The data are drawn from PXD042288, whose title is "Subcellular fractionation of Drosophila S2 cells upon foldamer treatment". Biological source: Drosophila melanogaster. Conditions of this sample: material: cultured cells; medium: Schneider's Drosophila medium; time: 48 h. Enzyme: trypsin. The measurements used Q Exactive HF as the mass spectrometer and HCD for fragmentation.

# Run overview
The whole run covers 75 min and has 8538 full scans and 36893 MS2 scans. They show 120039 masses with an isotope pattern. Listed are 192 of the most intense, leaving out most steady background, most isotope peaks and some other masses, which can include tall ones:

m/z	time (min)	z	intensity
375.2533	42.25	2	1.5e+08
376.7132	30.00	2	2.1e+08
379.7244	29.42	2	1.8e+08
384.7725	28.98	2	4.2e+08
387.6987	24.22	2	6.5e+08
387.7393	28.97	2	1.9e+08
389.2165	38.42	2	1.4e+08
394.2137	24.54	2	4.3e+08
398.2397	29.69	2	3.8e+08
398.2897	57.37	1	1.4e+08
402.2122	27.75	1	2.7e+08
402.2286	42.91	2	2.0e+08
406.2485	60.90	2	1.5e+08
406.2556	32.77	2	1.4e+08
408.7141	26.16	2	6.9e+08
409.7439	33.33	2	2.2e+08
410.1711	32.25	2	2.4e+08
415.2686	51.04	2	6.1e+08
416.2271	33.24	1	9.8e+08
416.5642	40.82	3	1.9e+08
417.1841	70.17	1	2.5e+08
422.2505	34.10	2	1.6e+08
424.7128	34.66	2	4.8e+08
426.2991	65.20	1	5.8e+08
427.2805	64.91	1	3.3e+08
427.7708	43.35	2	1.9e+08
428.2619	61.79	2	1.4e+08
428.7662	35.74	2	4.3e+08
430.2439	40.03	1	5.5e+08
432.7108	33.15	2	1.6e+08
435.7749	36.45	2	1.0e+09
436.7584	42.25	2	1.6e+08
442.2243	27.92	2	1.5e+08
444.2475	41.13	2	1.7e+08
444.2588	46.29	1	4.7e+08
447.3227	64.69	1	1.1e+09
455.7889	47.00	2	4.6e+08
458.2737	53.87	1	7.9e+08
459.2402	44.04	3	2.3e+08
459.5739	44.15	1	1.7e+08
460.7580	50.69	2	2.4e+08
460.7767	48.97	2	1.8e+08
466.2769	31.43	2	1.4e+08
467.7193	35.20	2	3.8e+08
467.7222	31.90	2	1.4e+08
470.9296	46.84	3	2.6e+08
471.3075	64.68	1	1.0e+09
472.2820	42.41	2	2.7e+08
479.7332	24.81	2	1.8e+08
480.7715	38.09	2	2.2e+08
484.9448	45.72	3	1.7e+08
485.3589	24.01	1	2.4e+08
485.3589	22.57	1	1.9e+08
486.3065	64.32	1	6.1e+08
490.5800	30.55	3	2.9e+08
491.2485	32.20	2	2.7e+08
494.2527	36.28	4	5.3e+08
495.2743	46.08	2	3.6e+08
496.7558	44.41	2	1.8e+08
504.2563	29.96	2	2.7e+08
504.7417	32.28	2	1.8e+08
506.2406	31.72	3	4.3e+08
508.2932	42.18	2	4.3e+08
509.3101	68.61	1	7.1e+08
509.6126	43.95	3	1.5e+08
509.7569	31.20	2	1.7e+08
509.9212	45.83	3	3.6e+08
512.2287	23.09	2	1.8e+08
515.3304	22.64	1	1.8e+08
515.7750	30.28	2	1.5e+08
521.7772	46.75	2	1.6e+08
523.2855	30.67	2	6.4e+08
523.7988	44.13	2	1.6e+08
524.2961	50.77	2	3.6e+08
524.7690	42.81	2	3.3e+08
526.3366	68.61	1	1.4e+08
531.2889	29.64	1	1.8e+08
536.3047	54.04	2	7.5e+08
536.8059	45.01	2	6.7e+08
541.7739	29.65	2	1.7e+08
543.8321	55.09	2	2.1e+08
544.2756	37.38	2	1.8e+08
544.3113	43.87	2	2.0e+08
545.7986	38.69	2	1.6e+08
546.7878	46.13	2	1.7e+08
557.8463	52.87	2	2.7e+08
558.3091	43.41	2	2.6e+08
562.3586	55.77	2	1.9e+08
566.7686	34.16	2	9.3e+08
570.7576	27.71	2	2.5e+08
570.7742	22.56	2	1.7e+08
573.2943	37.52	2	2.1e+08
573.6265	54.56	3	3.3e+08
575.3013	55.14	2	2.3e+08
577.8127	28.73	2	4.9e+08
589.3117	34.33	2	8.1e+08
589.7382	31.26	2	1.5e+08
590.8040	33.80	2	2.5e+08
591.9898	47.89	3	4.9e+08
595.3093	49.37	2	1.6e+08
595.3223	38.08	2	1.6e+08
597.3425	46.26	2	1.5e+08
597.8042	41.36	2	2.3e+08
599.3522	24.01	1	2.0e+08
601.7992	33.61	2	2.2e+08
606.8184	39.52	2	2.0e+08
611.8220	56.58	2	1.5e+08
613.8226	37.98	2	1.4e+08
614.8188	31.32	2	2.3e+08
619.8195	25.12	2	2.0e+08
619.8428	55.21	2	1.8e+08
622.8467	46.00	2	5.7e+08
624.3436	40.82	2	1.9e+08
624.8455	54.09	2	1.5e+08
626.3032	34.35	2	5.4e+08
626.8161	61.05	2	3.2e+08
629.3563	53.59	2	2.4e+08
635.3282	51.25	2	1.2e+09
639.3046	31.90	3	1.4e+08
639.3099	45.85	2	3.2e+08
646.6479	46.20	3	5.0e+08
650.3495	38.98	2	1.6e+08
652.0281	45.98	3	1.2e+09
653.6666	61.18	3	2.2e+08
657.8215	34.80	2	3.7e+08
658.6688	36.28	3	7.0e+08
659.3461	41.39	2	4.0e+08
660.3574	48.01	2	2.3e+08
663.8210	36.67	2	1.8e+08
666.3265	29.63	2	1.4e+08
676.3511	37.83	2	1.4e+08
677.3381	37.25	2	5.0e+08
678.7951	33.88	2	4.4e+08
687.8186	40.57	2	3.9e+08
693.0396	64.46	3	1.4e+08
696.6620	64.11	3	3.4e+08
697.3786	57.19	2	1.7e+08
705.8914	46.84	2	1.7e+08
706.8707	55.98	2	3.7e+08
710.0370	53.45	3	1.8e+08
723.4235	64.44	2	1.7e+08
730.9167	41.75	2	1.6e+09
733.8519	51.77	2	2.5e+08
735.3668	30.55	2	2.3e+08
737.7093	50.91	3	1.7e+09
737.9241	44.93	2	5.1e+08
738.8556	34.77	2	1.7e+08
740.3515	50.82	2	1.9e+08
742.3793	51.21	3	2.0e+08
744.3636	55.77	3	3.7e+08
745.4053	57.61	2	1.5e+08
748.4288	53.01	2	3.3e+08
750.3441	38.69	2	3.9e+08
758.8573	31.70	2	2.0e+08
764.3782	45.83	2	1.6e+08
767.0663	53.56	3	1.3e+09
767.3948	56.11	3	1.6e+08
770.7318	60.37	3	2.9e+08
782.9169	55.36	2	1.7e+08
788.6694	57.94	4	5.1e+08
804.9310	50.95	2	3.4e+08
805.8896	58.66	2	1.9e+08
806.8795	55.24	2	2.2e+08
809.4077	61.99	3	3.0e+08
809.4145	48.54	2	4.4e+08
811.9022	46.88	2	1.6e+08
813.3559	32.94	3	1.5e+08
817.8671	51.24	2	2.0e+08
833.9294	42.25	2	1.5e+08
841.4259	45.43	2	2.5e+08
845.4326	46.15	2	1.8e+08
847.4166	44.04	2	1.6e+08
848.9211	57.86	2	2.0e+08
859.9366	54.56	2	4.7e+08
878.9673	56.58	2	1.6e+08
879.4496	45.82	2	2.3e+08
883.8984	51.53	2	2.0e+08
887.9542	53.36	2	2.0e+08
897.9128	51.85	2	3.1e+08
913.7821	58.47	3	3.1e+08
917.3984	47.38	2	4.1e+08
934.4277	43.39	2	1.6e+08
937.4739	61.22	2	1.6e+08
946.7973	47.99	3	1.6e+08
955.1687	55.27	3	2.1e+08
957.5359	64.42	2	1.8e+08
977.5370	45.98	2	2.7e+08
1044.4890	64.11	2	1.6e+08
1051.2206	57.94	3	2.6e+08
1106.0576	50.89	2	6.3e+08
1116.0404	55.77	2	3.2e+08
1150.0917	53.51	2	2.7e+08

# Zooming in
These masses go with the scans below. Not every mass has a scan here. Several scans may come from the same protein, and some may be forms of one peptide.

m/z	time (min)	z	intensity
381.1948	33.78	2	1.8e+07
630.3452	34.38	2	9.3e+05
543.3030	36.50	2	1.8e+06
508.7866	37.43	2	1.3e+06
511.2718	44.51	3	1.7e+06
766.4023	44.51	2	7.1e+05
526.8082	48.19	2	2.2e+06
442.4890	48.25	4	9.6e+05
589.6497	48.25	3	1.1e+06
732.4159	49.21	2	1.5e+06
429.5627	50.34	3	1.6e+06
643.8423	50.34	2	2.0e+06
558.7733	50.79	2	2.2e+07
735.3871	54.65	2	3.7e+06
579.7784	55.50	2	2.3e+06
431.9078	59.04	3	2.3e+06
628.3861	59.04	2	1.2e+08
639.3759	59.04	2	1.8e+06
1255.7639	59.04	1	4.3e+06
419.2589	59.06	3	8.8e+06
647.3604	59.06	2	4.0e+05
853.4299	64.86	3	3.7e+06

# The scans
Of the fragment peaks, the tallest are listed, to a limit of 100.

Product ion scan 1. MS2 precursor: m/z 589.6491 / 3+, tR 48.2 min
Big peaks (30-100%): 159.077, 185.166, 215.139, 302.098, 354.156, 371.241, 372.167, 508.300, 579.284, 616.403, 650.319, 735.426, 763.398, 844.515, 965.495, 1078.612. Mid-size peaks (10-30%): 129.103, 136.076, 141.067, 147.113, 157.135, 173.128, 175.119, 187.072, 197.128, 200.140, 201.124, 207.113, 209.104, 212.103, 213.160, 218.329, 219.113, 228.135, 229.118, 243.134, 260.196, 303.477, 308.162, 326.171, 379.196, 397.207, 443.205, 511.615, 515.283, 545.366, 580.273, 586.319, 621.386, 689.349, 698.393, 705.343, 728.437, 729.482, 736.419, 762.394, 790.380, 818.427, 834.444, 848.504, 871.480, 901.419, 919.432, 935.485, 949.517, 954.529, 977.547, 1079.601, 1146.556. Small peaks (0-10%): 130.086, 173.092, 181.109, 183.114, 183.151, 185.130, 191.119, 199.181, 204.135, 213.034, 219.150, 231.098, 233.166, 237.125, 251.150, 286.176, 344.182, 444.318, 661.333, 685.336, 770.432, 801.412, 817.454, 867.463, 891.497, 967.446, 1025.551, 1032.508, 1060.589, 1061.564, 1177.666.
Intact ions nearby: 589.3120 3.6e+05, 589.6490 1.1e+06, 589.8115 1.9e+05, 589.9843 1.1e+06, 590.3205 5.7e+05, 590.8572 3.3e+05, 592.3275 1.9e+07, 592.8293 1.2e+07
Fragment assignments: 175.119 = y1 +R | 371.241 = y3 +PV | 508.300 = y4 +H | 621.386 = y5 +L | 735.426 = y6 +N | 848.504 = y7 +I | 977.547 = y8 +E | 1078.612 = y9 +T | 1177.666 = y10 +V | 698.393 = y12^2+ +AF | 511.615 = y13^3+ +H | 372.167 = b3 +SFH | 443.205 = b4 +A | 689.349 = b6 +FV | 790.380 = b7 +T | 919.432 = b8 +E | 1032.508 = b9 +I | 1146.556 = b10 +N | 1060.589 = y9-H2O | 1061.564 = y9-NH3 | 354.156 = b3-H2O | 901.419 = b8-H2O | 207.113 = a2 | 762.394 = a7 | 326.171 = internal-TEI-H2O | 344.182 = internal-TEI
Best hit: SFHAFVTEINLHPVR [almost certain]

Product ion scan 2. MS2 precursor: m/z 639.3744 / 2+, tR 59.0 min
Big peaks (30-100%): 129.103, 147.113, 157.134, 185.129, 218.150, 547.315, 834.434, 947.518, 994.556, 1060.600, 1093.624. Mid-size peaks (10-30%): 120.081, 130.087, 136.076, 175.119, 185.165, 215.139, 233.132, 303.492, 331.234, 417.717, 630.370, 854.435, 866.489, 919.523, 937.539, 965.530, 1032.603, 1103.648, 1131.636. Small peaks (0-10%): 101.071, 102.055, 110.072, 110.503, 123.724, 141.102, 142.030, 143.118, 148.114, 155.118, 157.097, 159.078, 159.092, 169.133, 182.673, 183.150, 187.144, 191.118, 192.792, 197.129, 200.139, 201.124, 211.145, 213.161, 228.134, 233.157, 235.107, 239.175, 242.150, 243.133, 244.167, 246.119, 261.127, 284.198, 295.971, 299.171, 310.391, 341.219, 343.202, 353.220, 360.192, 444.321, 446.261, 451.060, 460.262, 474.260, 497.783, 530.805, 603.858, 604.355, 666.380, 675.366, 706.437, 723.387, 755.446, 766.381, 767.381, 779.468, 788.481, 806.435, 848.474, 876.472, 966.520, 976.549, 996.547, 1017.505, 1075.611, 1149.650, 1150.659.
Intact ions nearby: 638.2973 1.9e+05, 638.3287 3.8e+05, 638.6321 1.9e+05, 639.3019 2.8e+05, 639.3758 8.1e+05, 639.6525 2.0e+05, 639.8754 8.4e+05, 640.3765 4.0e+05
Fragment assignments: 147.113 = y1 +K | 218.150 = y2 +A | 331.234 = y3 +L | 444.321 = y4 +I | 666.380 = y6 +AE(+21.98) | 779.468 = y7 +L | 866.489 = y8 +S | 937.539 = y9 +A | 994.556 = y10 +G | 497.783 = y10^2+ | 1093.624 = y11 +V | 547.315 = y11^2+ | 603.858 = y12^2+ +I | 185.129 = b2 +AI | 284.198 = b3 +V | 341.219 = b4 +G | 834.434 = b9 | 947.518 = b10 +I | 1060.600 = b11 +L | 1131.636 = b12 +A | 129.103 = y1-H2O | 130.087 = y1-NH3 | 200.139 = y2-H2O | 201.124 = y2-NH3 | 919.523 = y9-H2O | 460.262 = y9-H2O^2+ | 976.549 = y10-H2O | 1075.611 = y11-H2O | 157.134 = a2 | 806.435 = a9 | 1032.603 = a11 | 1103.648 = a12 | 630.370 = p-H2O^2+ | 157.097 = internal-VG | 159.078 = internal-AS | 185.165 = internal-IV-CO | 213.161 = internal-IV | 228.134 = internal-VGA | 148.114 = y1 13C | 604.355 = y12^2+ 13C
Best hit: AIVGASLAEILAK plus a sodium ion in place of a proton (+21.982 Da), site not determined [highly likely]

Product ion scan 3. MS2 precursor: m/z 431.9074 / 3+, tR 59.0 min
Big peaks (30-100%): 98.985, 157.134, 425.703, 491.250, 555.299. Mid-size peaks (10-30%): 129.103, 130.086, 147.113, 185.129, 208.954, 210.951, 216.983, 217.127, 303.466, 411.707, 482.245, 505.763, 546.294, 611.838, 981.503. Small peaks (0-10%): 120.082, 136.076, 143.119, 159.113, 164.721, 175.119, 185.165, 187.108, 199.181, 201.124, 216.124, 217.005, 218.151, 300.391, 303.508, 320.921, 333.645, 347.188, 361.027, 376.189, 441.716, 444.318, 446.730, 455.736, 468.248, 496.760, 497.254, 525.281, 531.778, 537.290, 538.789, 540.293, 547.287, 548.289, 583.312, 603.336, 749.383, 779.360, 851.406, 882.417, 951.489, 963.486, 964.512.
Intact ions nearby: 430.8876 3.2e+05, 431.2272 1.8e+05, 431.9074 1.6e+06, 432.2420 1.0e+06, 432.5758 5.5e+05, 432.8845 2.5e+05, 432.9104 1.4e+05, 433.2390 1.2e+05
Relative to scan 2, the neutral mass is about 15.97 Da heavier. Recurring here: that scan's b2, y1, y2 and y4. Moved by the same mass, divided by the ion's charge: that scan's b10 to 963.486, y10^2+ to 505.763, y11^2+ to 555.299, y12^2+ to 611.838.
Fragment assignments: 147.113 = y1 +K | 218.151 = y2 +A | 444.318 = y4 +IL | 505.763 = y10^2+ | 555.299 = y11^2+ +V | 611.838 = y12^2+ +I | 185.129 = b2 +AI | 963.486 = b10 | 129.103 = y1-H2O | 130.086 = y1-NH3 | 201.124 = y2-NH3 | 468.248 = y9-H2O^2+ | 496.760 = y10-H2O^2+ | 497.254 = y10-NH3^2+ | 546.294 = y11-H2O^2+ | 603.336 = y12-NH3^2+ | 157.134 = a2
Best hit: AIVGASLAEILAK with a calcium ion in place of two protons (+37.947 Da); the site is not settled [highly likely]

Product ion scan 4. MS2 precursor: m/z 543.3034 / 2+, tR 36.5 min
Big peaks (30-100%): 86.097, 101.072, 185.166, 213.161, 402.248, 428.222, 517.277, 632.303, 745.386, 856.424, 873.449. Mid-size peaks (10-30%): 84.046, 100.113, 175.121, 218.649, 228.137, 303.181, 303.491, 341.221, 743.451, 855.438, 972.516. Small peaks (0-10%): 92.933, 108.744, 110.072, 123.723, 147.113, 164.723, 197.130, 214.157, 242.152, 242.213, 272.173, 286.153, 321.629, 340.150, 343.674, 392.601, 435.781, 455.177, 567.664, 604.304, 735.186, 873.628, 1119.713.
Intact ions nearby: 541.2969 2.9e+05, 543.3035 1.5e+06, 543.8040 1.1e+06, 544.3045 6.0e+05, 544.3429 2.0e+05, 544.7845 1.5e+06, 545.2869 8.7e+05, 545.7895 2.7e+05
Fragment assignments: 175.121 = y1 +R | 303.181 = y2 +Q | 402.248 = y3 +V | 517.277 = y4 +D | 632.303 = y5 +D | 745.386 = y6 +L | 873.449 = y7 +Q | 972.516 = y8 +V | 213.161 = b2 +IV | 341.221 = b3 +Q | 286.153 = y2-NH3 | 855.438 = y7-H2O | 856.424 = y7-NH3 | 428.222 = y7-H2O^2+ | 185.166 = a2 | 214.157 = internal-QL-CO | 228.137 = internal-VQ | 242.152 = internal-QL | 84.046 = imm Q-NH3 | 86.097 = imm L/I | 101.072 = imm Q
Best hit: IVQLDDVQR [almost certain]

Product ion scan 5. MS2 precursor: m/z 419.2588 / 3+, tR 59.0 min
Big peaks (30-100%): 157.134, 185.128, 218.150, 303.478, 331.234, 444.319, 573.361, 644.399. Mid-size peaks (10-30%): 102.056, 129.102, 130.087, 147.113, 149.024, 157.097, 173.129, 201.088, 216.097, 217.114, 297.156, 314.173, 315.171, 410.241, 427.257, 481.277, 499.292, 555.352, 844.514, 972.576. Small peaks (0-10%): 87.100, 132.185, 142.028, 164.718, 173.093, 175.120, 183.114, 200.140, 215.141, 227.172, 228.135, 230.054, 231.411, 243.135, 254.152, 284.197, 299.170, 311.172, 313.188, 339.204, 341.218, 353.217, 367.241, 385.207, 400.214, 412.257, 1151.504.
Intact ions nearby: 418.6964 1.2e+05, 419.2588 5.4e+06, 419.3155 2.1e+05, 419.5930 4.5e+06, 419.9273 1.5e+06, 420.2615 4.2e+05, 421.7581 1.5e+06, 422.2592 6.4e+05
Relative to scan 2, the neutral mass is about 21.98 Da lighter. The peaks in common include that scan's b2, b3, b4, y1, y2, y3 and y4. Moved by the same mass: scan 2's y6 to 644.399, y8 to 844.514, y10 to 972.576.
Fragment assignments: 147.113 = y1 +K | 218.150 = y2 +A | 331.234 = y3 +L | 444.319 = y4 +I | 573.361 = y5 +E | 644.399 = y6 +A | 844.514 = y8 +SL | 972.576 = y10 +GA | 185.128 = b2 +AI | 284.197 = b3 +V | 341.218 = b4 +G | 412.257 = b5 +A | 499.292 = b6 +S | 129.102 = y1-H2O | 130.087 = y1-NH3 | 200.140 = y2-H2O | 555.352 = y5-H2O | 481.277 = b6-H2O | 157.134 = a2 | 157.097 = internal-VG | 173.093 = internal-AE-CO | 201.088 = internal-AE | 215.141 = internal-EI-CO | 216.097 = internal-GAS | 228.135 = internal-VGA | 243.135 = internal-EI | 314.173 = internal-LAE | 427.257 = internal-LAEI | 102.056 = imm E
Best hit: AIVGASLAEILAK [almost certain]

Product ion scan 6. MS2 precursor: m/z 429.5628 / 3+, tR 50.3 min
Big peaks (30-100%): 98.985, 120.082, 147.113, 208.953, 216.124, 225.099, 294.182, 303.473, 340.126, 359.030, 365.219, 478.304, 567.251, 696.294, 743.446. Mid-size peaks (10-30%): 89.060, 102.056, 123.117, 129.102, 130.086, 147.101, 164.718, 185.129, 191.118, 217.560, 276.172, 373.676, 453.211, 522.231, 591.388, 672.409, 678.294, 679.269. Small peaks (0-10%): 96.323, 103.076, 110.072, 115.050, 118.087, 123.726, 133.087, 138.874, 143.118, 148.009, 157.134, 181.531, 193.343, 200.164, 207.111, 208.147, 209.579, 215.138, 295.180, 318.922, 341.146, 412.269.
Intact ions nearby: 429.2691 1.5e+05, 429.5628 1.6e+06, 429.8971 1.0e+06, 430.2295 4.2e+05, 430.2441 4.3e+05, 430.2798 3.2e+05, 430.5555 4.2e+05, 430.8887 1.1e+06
Fragment assignments: 147.113 = y1 +K | 294.182 = y2 +F | 365.219 = y3 +A | 478.304 = y4 +L | 591.388 = y5 +L | 225.099 = b2 +SH | 340.126 = b3 +D | 453.211 = b4 +L | 567.251 = b5 +N | 696.294 = b6 +E | 129.102 = y1-H2O | 130.086 = y1-NH3 | 276.172 = y2-H2O | 679.269 = b6-NH3 | 157.134 = internal-LA-CO | 185.129 = internal-LA | 102.056 = imm E | 110.072 = imm H | 120.082 = imm F
Best hit: SHDLNELLAFK [almost certain]

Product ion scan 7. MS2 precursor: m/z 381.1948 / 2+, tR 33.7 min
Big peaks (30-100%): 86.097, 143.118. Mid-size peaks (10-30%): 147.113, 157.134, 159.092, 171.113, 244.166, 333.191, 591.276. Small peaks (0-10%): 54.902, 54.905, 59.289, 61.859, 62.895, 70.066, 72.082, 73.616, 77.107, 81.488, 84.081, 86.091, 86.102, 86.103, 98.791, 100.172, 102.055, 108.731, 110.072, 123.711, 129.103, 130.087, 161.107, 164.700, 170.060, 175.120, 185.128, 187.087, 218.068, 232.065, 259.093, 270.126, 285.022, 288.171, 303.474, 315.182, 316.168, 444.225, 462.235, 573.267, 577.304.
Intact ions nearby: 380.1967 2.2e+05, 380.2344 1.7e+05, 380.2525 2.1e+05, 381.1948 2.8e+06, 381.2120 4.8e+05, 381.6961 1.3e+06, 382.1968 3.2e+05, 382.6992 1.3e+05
Fragment assignments: 175.120 = y1 +R | 333.191 = y3 +SA | 462.235 = y4 +E | 591.276 = y5 +E | 171.113 = b2 +IG | 315.182 = y3-H2O | 316.168 = y3-NH3 | 444.225 = y4-H2O | 573.267 = y5-H2O | 143.118 = a2 | 259.093 = internal-EE | 86.097 = imm L/I | 102.055 = imm E
Best hit: IGEESAR [about even]

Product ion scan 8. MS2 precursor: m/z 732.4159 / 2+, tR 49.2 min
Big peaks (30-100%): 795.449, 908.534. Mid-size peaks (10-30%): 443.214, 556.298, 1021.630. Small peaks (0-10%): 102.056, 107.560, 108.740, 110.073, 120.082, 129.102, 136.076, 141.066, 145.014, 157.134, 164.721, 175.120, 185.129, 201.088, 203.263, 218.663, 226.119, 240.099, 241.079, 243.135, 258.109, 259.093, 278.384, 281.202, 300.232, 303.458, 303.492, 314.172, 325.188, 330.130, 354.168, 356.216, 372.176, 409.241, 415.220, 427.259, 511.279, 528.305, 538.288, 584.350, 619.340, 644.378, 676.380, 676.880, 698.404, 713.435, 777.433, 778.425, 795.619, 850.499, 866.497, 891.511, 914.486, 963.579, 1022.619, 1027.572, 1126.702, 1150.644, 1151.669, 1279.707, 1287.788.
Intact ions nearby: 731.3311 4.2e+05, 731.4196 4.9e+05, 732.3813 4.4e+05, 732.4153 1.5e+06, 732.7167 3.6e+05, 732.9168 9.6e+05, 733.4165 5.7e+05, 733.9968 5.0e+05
Fragment assignments: 175.120 = y1 +R | 584.350 = y6 | 698.404 = y7 +N | 795.449 = y8 +P | 908.534 = y9 +L | 1021.630 = y10 +I | 1279.707 = y12 +EE | 185.129 = b2 +LA | 314.172 = b3 +E | 443.214 = b4 +E | 556.298 = b5 +I | 778.425 = y8-NH3 | 891.511 = y9-NH3 | 538.288 = b5-H2O | 157.134 = a2 | 415.220 = a4 | 528.305 = a5 | 201.088 = internal-AE | 243.135 = internal-EI | 259.093 = internal-EE | 325.188 = internal-LPN | 330.130 = internal-AEE | 354.168 = internal-EEI-H2O | 356.216 = internal-EIL | 372.176 = internal-EEI | 102.056 = imm E
Best hit: LAEEILPNGPVGVR [almost certain]

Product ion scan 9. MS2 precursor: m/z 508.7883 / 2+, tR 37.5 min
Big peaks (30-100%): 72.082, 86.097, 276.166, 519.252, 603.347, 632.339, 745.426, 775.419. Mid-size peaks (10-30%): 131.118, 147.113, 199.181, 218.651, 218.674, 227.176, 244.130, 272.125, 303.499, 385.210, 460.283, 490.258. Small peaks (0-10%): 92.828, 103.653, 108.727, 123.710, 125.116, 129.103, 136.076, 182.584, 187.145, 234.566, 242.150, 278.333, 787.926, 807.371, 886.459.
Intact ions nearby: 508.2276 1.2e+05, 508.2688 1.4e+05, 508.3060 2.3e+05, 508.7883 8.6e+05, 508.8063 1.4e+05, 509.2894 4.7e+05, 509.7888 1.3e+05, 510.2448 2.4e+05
Fragment assignments: nothing assigned
Best hit: unassigned

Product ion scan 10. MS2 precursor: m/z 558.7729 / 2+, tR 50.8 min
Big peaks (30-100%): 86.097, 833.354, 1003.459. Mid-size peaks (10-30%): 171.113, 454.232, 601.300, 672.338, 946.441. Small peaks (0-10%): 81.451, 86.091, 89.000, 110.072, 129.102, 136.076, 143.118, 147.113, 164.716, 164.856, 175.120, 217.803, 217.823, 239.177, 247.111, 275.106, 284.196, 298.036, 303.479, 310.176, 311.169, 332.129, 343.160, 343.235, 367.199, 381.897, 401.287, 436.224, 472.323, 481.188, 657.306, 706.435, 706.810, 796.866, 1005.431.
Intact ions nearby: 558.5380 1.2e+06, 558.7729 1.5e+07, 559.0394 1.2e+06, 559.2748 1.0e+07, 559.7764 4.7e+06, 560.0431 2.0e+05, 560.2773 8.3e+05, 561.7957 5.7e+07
Fragment assignments: 147.113 = y1 +K | 310.176 = y2 +Y | 367.199 = y3 +G | 454.232 = y4 +S | 601.300 = y5 +F | 672.338 = y6 +A | 833.354 = y7 +C[+58.0055] | 946.441 = y8 +L | 1003.459 = y9 +G | 171.113 = b2 +IG | 284.196 = b3 +L | 129.102 = y1-H2O | 436.224 = y4-H2O | 143.118 = a2 | 247.111 = internal-LC[+58.0055]-CO | 275.106 = internal-LC[+58.0055] | 332.129 = internal-GLC[+58.0055] | 86.097 = imm L/I | 136.076 = imm Y
Best hit: IGLC[+58.0055]AFSGYK [highly likely]

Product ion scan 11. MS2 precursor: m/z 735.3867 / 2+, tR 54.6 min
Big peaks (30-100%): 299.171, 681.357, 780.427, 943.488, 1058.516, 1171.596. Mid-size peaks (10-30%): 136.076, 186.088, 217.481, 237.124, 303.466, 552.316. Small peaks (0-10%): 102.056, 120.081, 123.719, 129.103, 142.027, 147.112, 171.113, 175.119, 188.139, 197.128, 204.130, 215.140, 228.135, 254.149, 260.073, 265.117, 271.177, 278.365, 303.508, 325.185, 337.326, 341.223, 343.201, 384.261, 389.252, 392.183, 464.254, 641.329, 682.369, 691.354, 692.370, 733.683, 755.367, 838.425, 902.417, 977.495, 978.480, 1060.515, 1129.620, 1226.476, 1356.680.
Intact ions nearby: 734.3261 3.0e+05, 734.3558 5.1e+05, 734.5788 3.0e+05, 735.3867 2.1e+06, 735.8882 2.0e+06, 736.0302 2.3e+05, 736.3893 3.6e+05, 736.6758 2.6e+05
Fragment assignments: 175.119 = y1 +R | 389.252 = y3 +TL | 552.316 = y4 +Y | 681.357 = y5 +E | 780.427 = y6 +V | 943.488 = y7 +Y | 1058.516 = y8 +D | 1171.596 = y9 +L | 1356.680 = y11 +GQ | 171.113 = b2 +LG | 299.171 = b3 +Q | 641.329 = y10-H2O^2+ | 271.177 = a3 | 186.088 = internal-GQ | 197.128 = internal-TL-H2O | 215.140 = internal-TL | 237.124 = internal-YT-CO | 265.117 = internal-YT | 392.183 = internal-LDY | 102.056 = imm E | 136.076 = imm Y
Best hit: LGQLDYVEYTLR [almost certain]

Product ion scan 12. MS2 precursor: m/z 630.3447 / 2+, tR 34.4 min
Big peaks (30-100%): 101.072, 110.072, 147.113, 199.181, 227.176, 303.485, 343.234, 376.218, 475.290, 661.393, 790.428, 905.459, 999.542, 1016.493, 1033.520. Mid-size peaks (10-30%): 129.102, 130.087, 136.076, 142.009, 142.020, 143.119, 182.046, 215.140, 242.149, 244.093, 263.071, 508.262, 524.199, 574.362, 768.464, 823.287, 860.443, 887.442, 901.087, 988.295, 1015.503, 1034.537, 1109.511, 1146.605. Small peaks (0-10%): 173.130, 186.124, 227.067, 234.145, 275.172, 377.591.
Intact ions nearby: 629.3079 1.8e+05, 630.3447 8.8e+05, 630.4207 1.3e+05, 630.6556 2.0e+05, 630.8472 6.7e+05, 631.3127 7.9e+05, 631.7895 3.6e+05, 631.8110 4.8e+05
Fragment assignments: 147.113 = y1 +K | 275.172 = y2 +Q | 376.218 = y3 +T | 475.290 = y4 +V | 574.362 = y5 +V | 661.393 = y6 +S | 790.428 = y7 +E | 905.459 = y8 +D | 1033.520 = y9 +Q | 1146.605 = y10 +L | 227.176 = b2 +IL | 129.102 = y1-H2O | 130.087 = y1-NH3 | 887.442 = y8-H2O | 1015.503 = y9-H2O | 1016.493 = y9-NH3 | 508.262 = y9-H2O^2+ | 199.181 = a2 | 242.149 = internal-LQ | 244.093 = internal-QD | 101.072 = imm Q
Best hit: ILQDESVVTQK [almost certain]

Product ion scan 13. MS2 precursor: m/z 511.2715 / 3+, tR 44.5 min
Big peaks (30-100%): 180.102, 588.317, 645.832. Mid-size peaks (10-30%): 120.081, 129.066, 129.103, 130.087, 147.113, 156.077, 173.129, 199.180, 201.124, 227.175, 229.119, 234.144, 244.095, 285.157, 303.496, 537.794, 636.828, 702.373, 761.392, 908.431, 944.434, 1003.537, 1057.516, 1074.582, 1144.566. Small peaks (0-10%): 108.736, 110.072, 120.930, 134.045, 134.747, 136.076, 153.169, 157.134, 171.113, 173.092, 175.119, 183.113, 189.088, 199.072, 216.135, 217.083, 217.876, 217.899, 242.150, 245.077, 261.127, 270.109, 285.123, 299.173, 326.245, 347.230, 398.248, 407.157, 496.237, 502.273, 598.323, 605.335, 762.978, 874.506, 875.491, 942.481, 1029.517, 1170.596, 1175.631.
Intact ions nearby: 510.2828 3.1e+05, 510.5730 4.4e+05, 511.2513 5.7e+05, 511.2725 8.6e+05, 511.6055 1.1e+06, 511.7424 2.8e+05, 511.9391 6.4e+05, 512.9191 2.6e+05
Fragment assignments: 147.113 = y1 +K | 234.144 = y2 +S | 347.230 = y3 +L | 874.506 = y7 | 1003.537 = y8 +E | 502.273 = y8^2+ | 1074.582 = y9 +A | 537.794 = y9^2+ | 1175.631 = y10 +T | 588.317 = y10^2+ | 645.832 = y11^2+ +D | 702.373 = y12^2+ +I | 129.066 = b2 +GA | 242.150 = b3 +I | 129.103 = y1-H2O | 130.087 = y1-NH3 | 216.135 = y2-H2O | 636.828 = y11-H2O^2+ | 173.092 = internal-TA | 173.129 = internal-LS-CO | 183.113 = internal-LS-H2O | 189.088 = internal-DT-CO | 199.072 = internal-DT-H2O | 201.124 = internal-LS | 217.083 = internal-DT | 229.119 = internal-ID
Best hit: GAIDTAELREELSK [almost certain]

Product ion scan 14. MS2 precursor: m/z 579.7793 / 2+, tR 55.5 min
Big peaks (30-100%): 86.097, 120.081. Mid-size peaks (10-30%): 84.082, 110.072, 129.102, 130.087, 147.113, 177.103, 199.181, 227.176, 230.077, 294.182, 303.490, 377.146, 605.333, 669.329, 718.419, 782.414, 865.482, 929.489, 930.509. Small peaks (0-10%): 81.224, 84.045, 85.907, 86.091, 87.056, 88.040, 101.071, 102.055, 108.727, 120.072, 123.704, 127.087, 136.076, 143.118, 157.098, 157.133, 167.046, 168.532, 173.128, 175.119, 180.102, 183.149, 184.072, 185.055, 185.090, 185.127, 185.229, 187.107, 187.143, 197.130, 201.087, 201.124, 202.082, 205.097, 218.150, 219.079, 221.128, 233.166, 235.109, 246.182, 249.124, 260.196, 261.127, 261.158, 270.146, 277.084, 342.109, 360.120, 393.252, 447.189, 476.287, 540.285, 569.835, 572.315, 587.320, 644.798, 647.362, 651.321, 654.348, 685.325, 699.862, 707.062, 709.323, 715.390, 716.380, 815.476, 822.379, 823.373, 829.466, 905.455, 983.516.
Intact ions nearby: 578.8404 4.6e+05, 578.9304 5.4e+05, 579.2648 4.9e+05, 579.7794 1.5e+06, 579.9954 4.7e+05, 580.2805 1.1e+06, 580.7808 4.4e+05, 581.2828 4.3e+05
Fragment assignments: 147.113 = y1 +K | 246.182 = y2 +V | 393.252 = y3 +F | 540.285 = y4 +M(+15.99) | 669.329 = y5 +E | 782.414 = y6 +I | 929.489 = y7 +F | 230.077 = b2 +ND | 377.146 = b3 +F | 129.102 = y1-H2O | 130.087 = y1-NH3 | 476.287 = y4-CH4SO | 605.333 = y5-CH4SO | 651.321 = y5-H2O | 718.419 = y6-CH4SO | 865.482 = y7-CH4SO | 360.120 = b3-NH3 | 87.056 = a1 | 202.082 = a2 | 233.166 = internal-FI-CO | 261.158 = internal-FI | 277.084 = internal-EM(+15.99) | 84.045 = imm E-H2O | 84.082 = imm K-NH3 | 86.097 = imm L/I | 88.040 = imm D | 102.055 = imm E | 120.081 = imm F
Best hit: NDFIEM(+15.99)FVK [almost certain]

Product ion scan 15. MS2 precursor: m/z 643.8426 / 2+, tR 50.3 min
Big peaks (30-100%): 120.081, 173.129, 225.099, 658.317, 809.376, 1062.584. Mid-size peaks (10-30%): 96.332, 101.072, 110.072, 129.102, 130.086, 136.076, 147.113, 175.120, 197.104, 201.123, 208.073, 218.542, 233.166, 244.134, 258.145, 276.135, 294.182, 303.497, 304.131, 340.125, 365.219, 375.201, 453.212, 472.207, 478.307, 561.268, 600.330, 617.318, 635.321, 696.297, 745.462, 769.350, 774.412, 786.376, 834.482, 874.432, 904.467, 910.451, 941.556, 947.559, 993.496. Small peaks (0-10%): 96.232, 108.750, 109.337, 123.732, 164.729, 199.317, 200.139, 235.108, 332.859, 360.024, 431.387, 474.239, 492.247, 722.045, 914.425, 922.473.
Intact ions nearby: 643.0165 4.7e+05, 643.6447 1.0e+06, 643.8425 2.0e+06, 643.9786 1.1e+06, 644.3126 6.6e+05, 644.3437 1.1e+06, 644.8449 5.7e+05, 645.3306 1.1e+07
The same neutral mass as scan 6, in a different charge state and at about the same time. The peaks in common include scan 6's b2, b3, b4, b6, y1, y2, y3 and y4.
Fragment assignments: 147.113 = y1 +K | 294.182 = y2 +F | 365.219 = y3 +A | 478.307 = y4 +L | 834.482 = y7 +NEL | 947.559 = y8 +L | 1062.584 = y9 +D | 600.330 = y10^2+ +H | 225.099 = b2 +SH | 340.125 = b3 +D | 453.212 = b4 +L | 696.297 = b6 +NE | 809.376 = b7 +L | 922.473 = b8 +L | 993.496 = b9 +A | 129.102 = y1-H2O | 130.086 = y1-NH3 | 904.467 = b8-H2O | 197.104 = a2 | 635.321 = p-NH3^2+ | 472.207 = internal-DLNE | 110.072 = imm H | 120.081 = imm F
Best hit: SHDLNELLAFK [almost certain]
Further peaks fit a co-eluting peptide: SLGYAYVNFQQPADAER (3+), giving 175.120 = y1 | 201.123 = b2 | 258.145 = b3 | 375.201 = y3 | 492.247 = b5 | 561.268 = y5 | 658.317 = y6 | 786.376 = y7

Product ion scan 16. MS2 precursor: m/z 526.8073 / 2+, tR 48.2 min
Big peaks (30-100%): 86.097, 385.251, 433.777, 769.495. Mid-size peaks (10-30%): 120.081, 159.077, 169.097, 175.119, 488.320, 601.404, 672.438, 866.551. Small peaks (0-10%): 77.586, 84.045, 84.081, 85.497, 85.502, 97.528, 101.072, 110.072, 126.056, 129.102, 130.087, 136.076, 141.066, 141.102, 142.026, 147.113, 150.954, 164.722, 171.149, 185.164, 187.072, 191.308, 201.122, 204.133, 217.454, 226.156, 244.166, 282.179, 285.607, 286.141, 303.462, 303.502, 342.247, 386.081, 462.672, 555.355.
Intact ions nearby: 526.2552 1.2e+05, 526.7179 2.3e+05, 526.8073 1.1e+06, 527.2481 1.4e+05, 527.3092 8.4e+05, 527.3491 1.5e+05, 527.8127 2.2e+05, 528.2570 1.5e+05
Fragment assignments: 175.119 = y1 +R | 488.320 = y4 +TVL | 601.404 = y5 +L | 672.438 = y6 +A | 769.495 = y7 +P | 385.251 = y7^2+ | 866.551 = y8 +P | 433.777 = y8^2+ | 187.072 = b2 +DA | 159.077 = a2 | 141.102 = internal-AP-CO | 169.097 = internal-AP | 201.122 = internal-TV | 86.097 = imm L/I
Best hit: DAPPALTVLR [almost certain]

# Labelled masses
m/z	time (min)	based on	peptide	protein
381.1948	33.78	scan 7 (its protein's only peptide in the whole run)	IGEESAR (uncertain)	para, if the peptide is right (rests on one peptide)
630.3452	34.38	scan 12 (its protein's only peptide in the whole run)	ILQDESVVTQK	RpL7-like (rests on one peptide)
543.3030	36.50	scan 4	IVQLDDVQR	LD35289p (Q9VTB0)
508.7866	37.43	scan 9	unlabelled	-
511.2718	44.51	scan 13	GAIDTAELREELSK	LD35289p (Q9VTB0)
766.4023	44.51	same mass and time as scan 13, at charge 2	GAIDTAELREELSK	LD35289p (Q9VTB0)
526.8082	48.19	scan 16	DAPPALTVLR	LD35289p (Q9VTB0)
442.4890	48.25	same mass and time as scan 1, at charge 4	SFHAFVTEINLHPVR	LD35289p (Q9VTB0)
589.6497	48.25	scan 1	SFHAFVTEINLHPVR	LD35289p (Q9VTB0)
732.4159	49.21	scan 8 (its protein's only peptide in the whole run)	LAEEILPNGPVGVR	SD19268p (A1Z934) (rests on one peptide)
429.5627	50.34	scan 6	SHDLNELLAFK	LD35289p (Q9VTB0)
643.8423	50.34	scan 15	SHDLNELLAFK	LD35289p (Q9VTB0)
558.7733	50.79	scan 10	IGLC[+58.0055]AFSGYK	RpL24
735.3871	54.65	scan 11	LGQLDYVEYTLR	LD35289p (Q9VTB0)
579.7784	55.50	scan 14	NDFIEM(+15.99)FVK	LD35289p (Q9VTB0)
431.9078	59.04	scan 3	AIVGASLAEILAK, carrying a calcium ion in place of two protons (+37.947 Da) at an undetermined site	RpL24
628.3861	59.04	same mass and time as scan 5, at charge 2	AIVGASLAEILAK	RpL24
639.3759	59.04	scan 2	AIVGASLAEILAK with a sodium ion in place of a proton (+21.982 Da); the site is not settled	RpL24
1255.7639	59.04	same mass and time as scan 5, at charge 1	AIVGASLAEILAK	RpL24
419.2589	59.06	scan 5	AIVGASLAEILAK	RpL24
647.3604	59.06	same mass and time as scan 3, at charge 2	AIVGASLAEILAK with a calcium ion in place of two protons (+37.947 Da); the site is not settled	RpL24
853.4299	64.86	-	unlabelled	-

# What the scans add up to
- Scans 1, 4, 6, 11, 13, 14, 15 and 16: 7 peptides of LD35289p (Dmel\CG8003, Q9VTB0). These scans cover residues 8-16, 164-178, 210-220, 256-264, 272-283, 308-317 and 391-404 of its 407 residues.
- Scans 2, 3, 5 and 10: 2 peptides of Large ribosomal subunit protein eL24 (RpL24, Q9VJY6). These scans cover residues 3-12 and 81-93 of its 155 residues.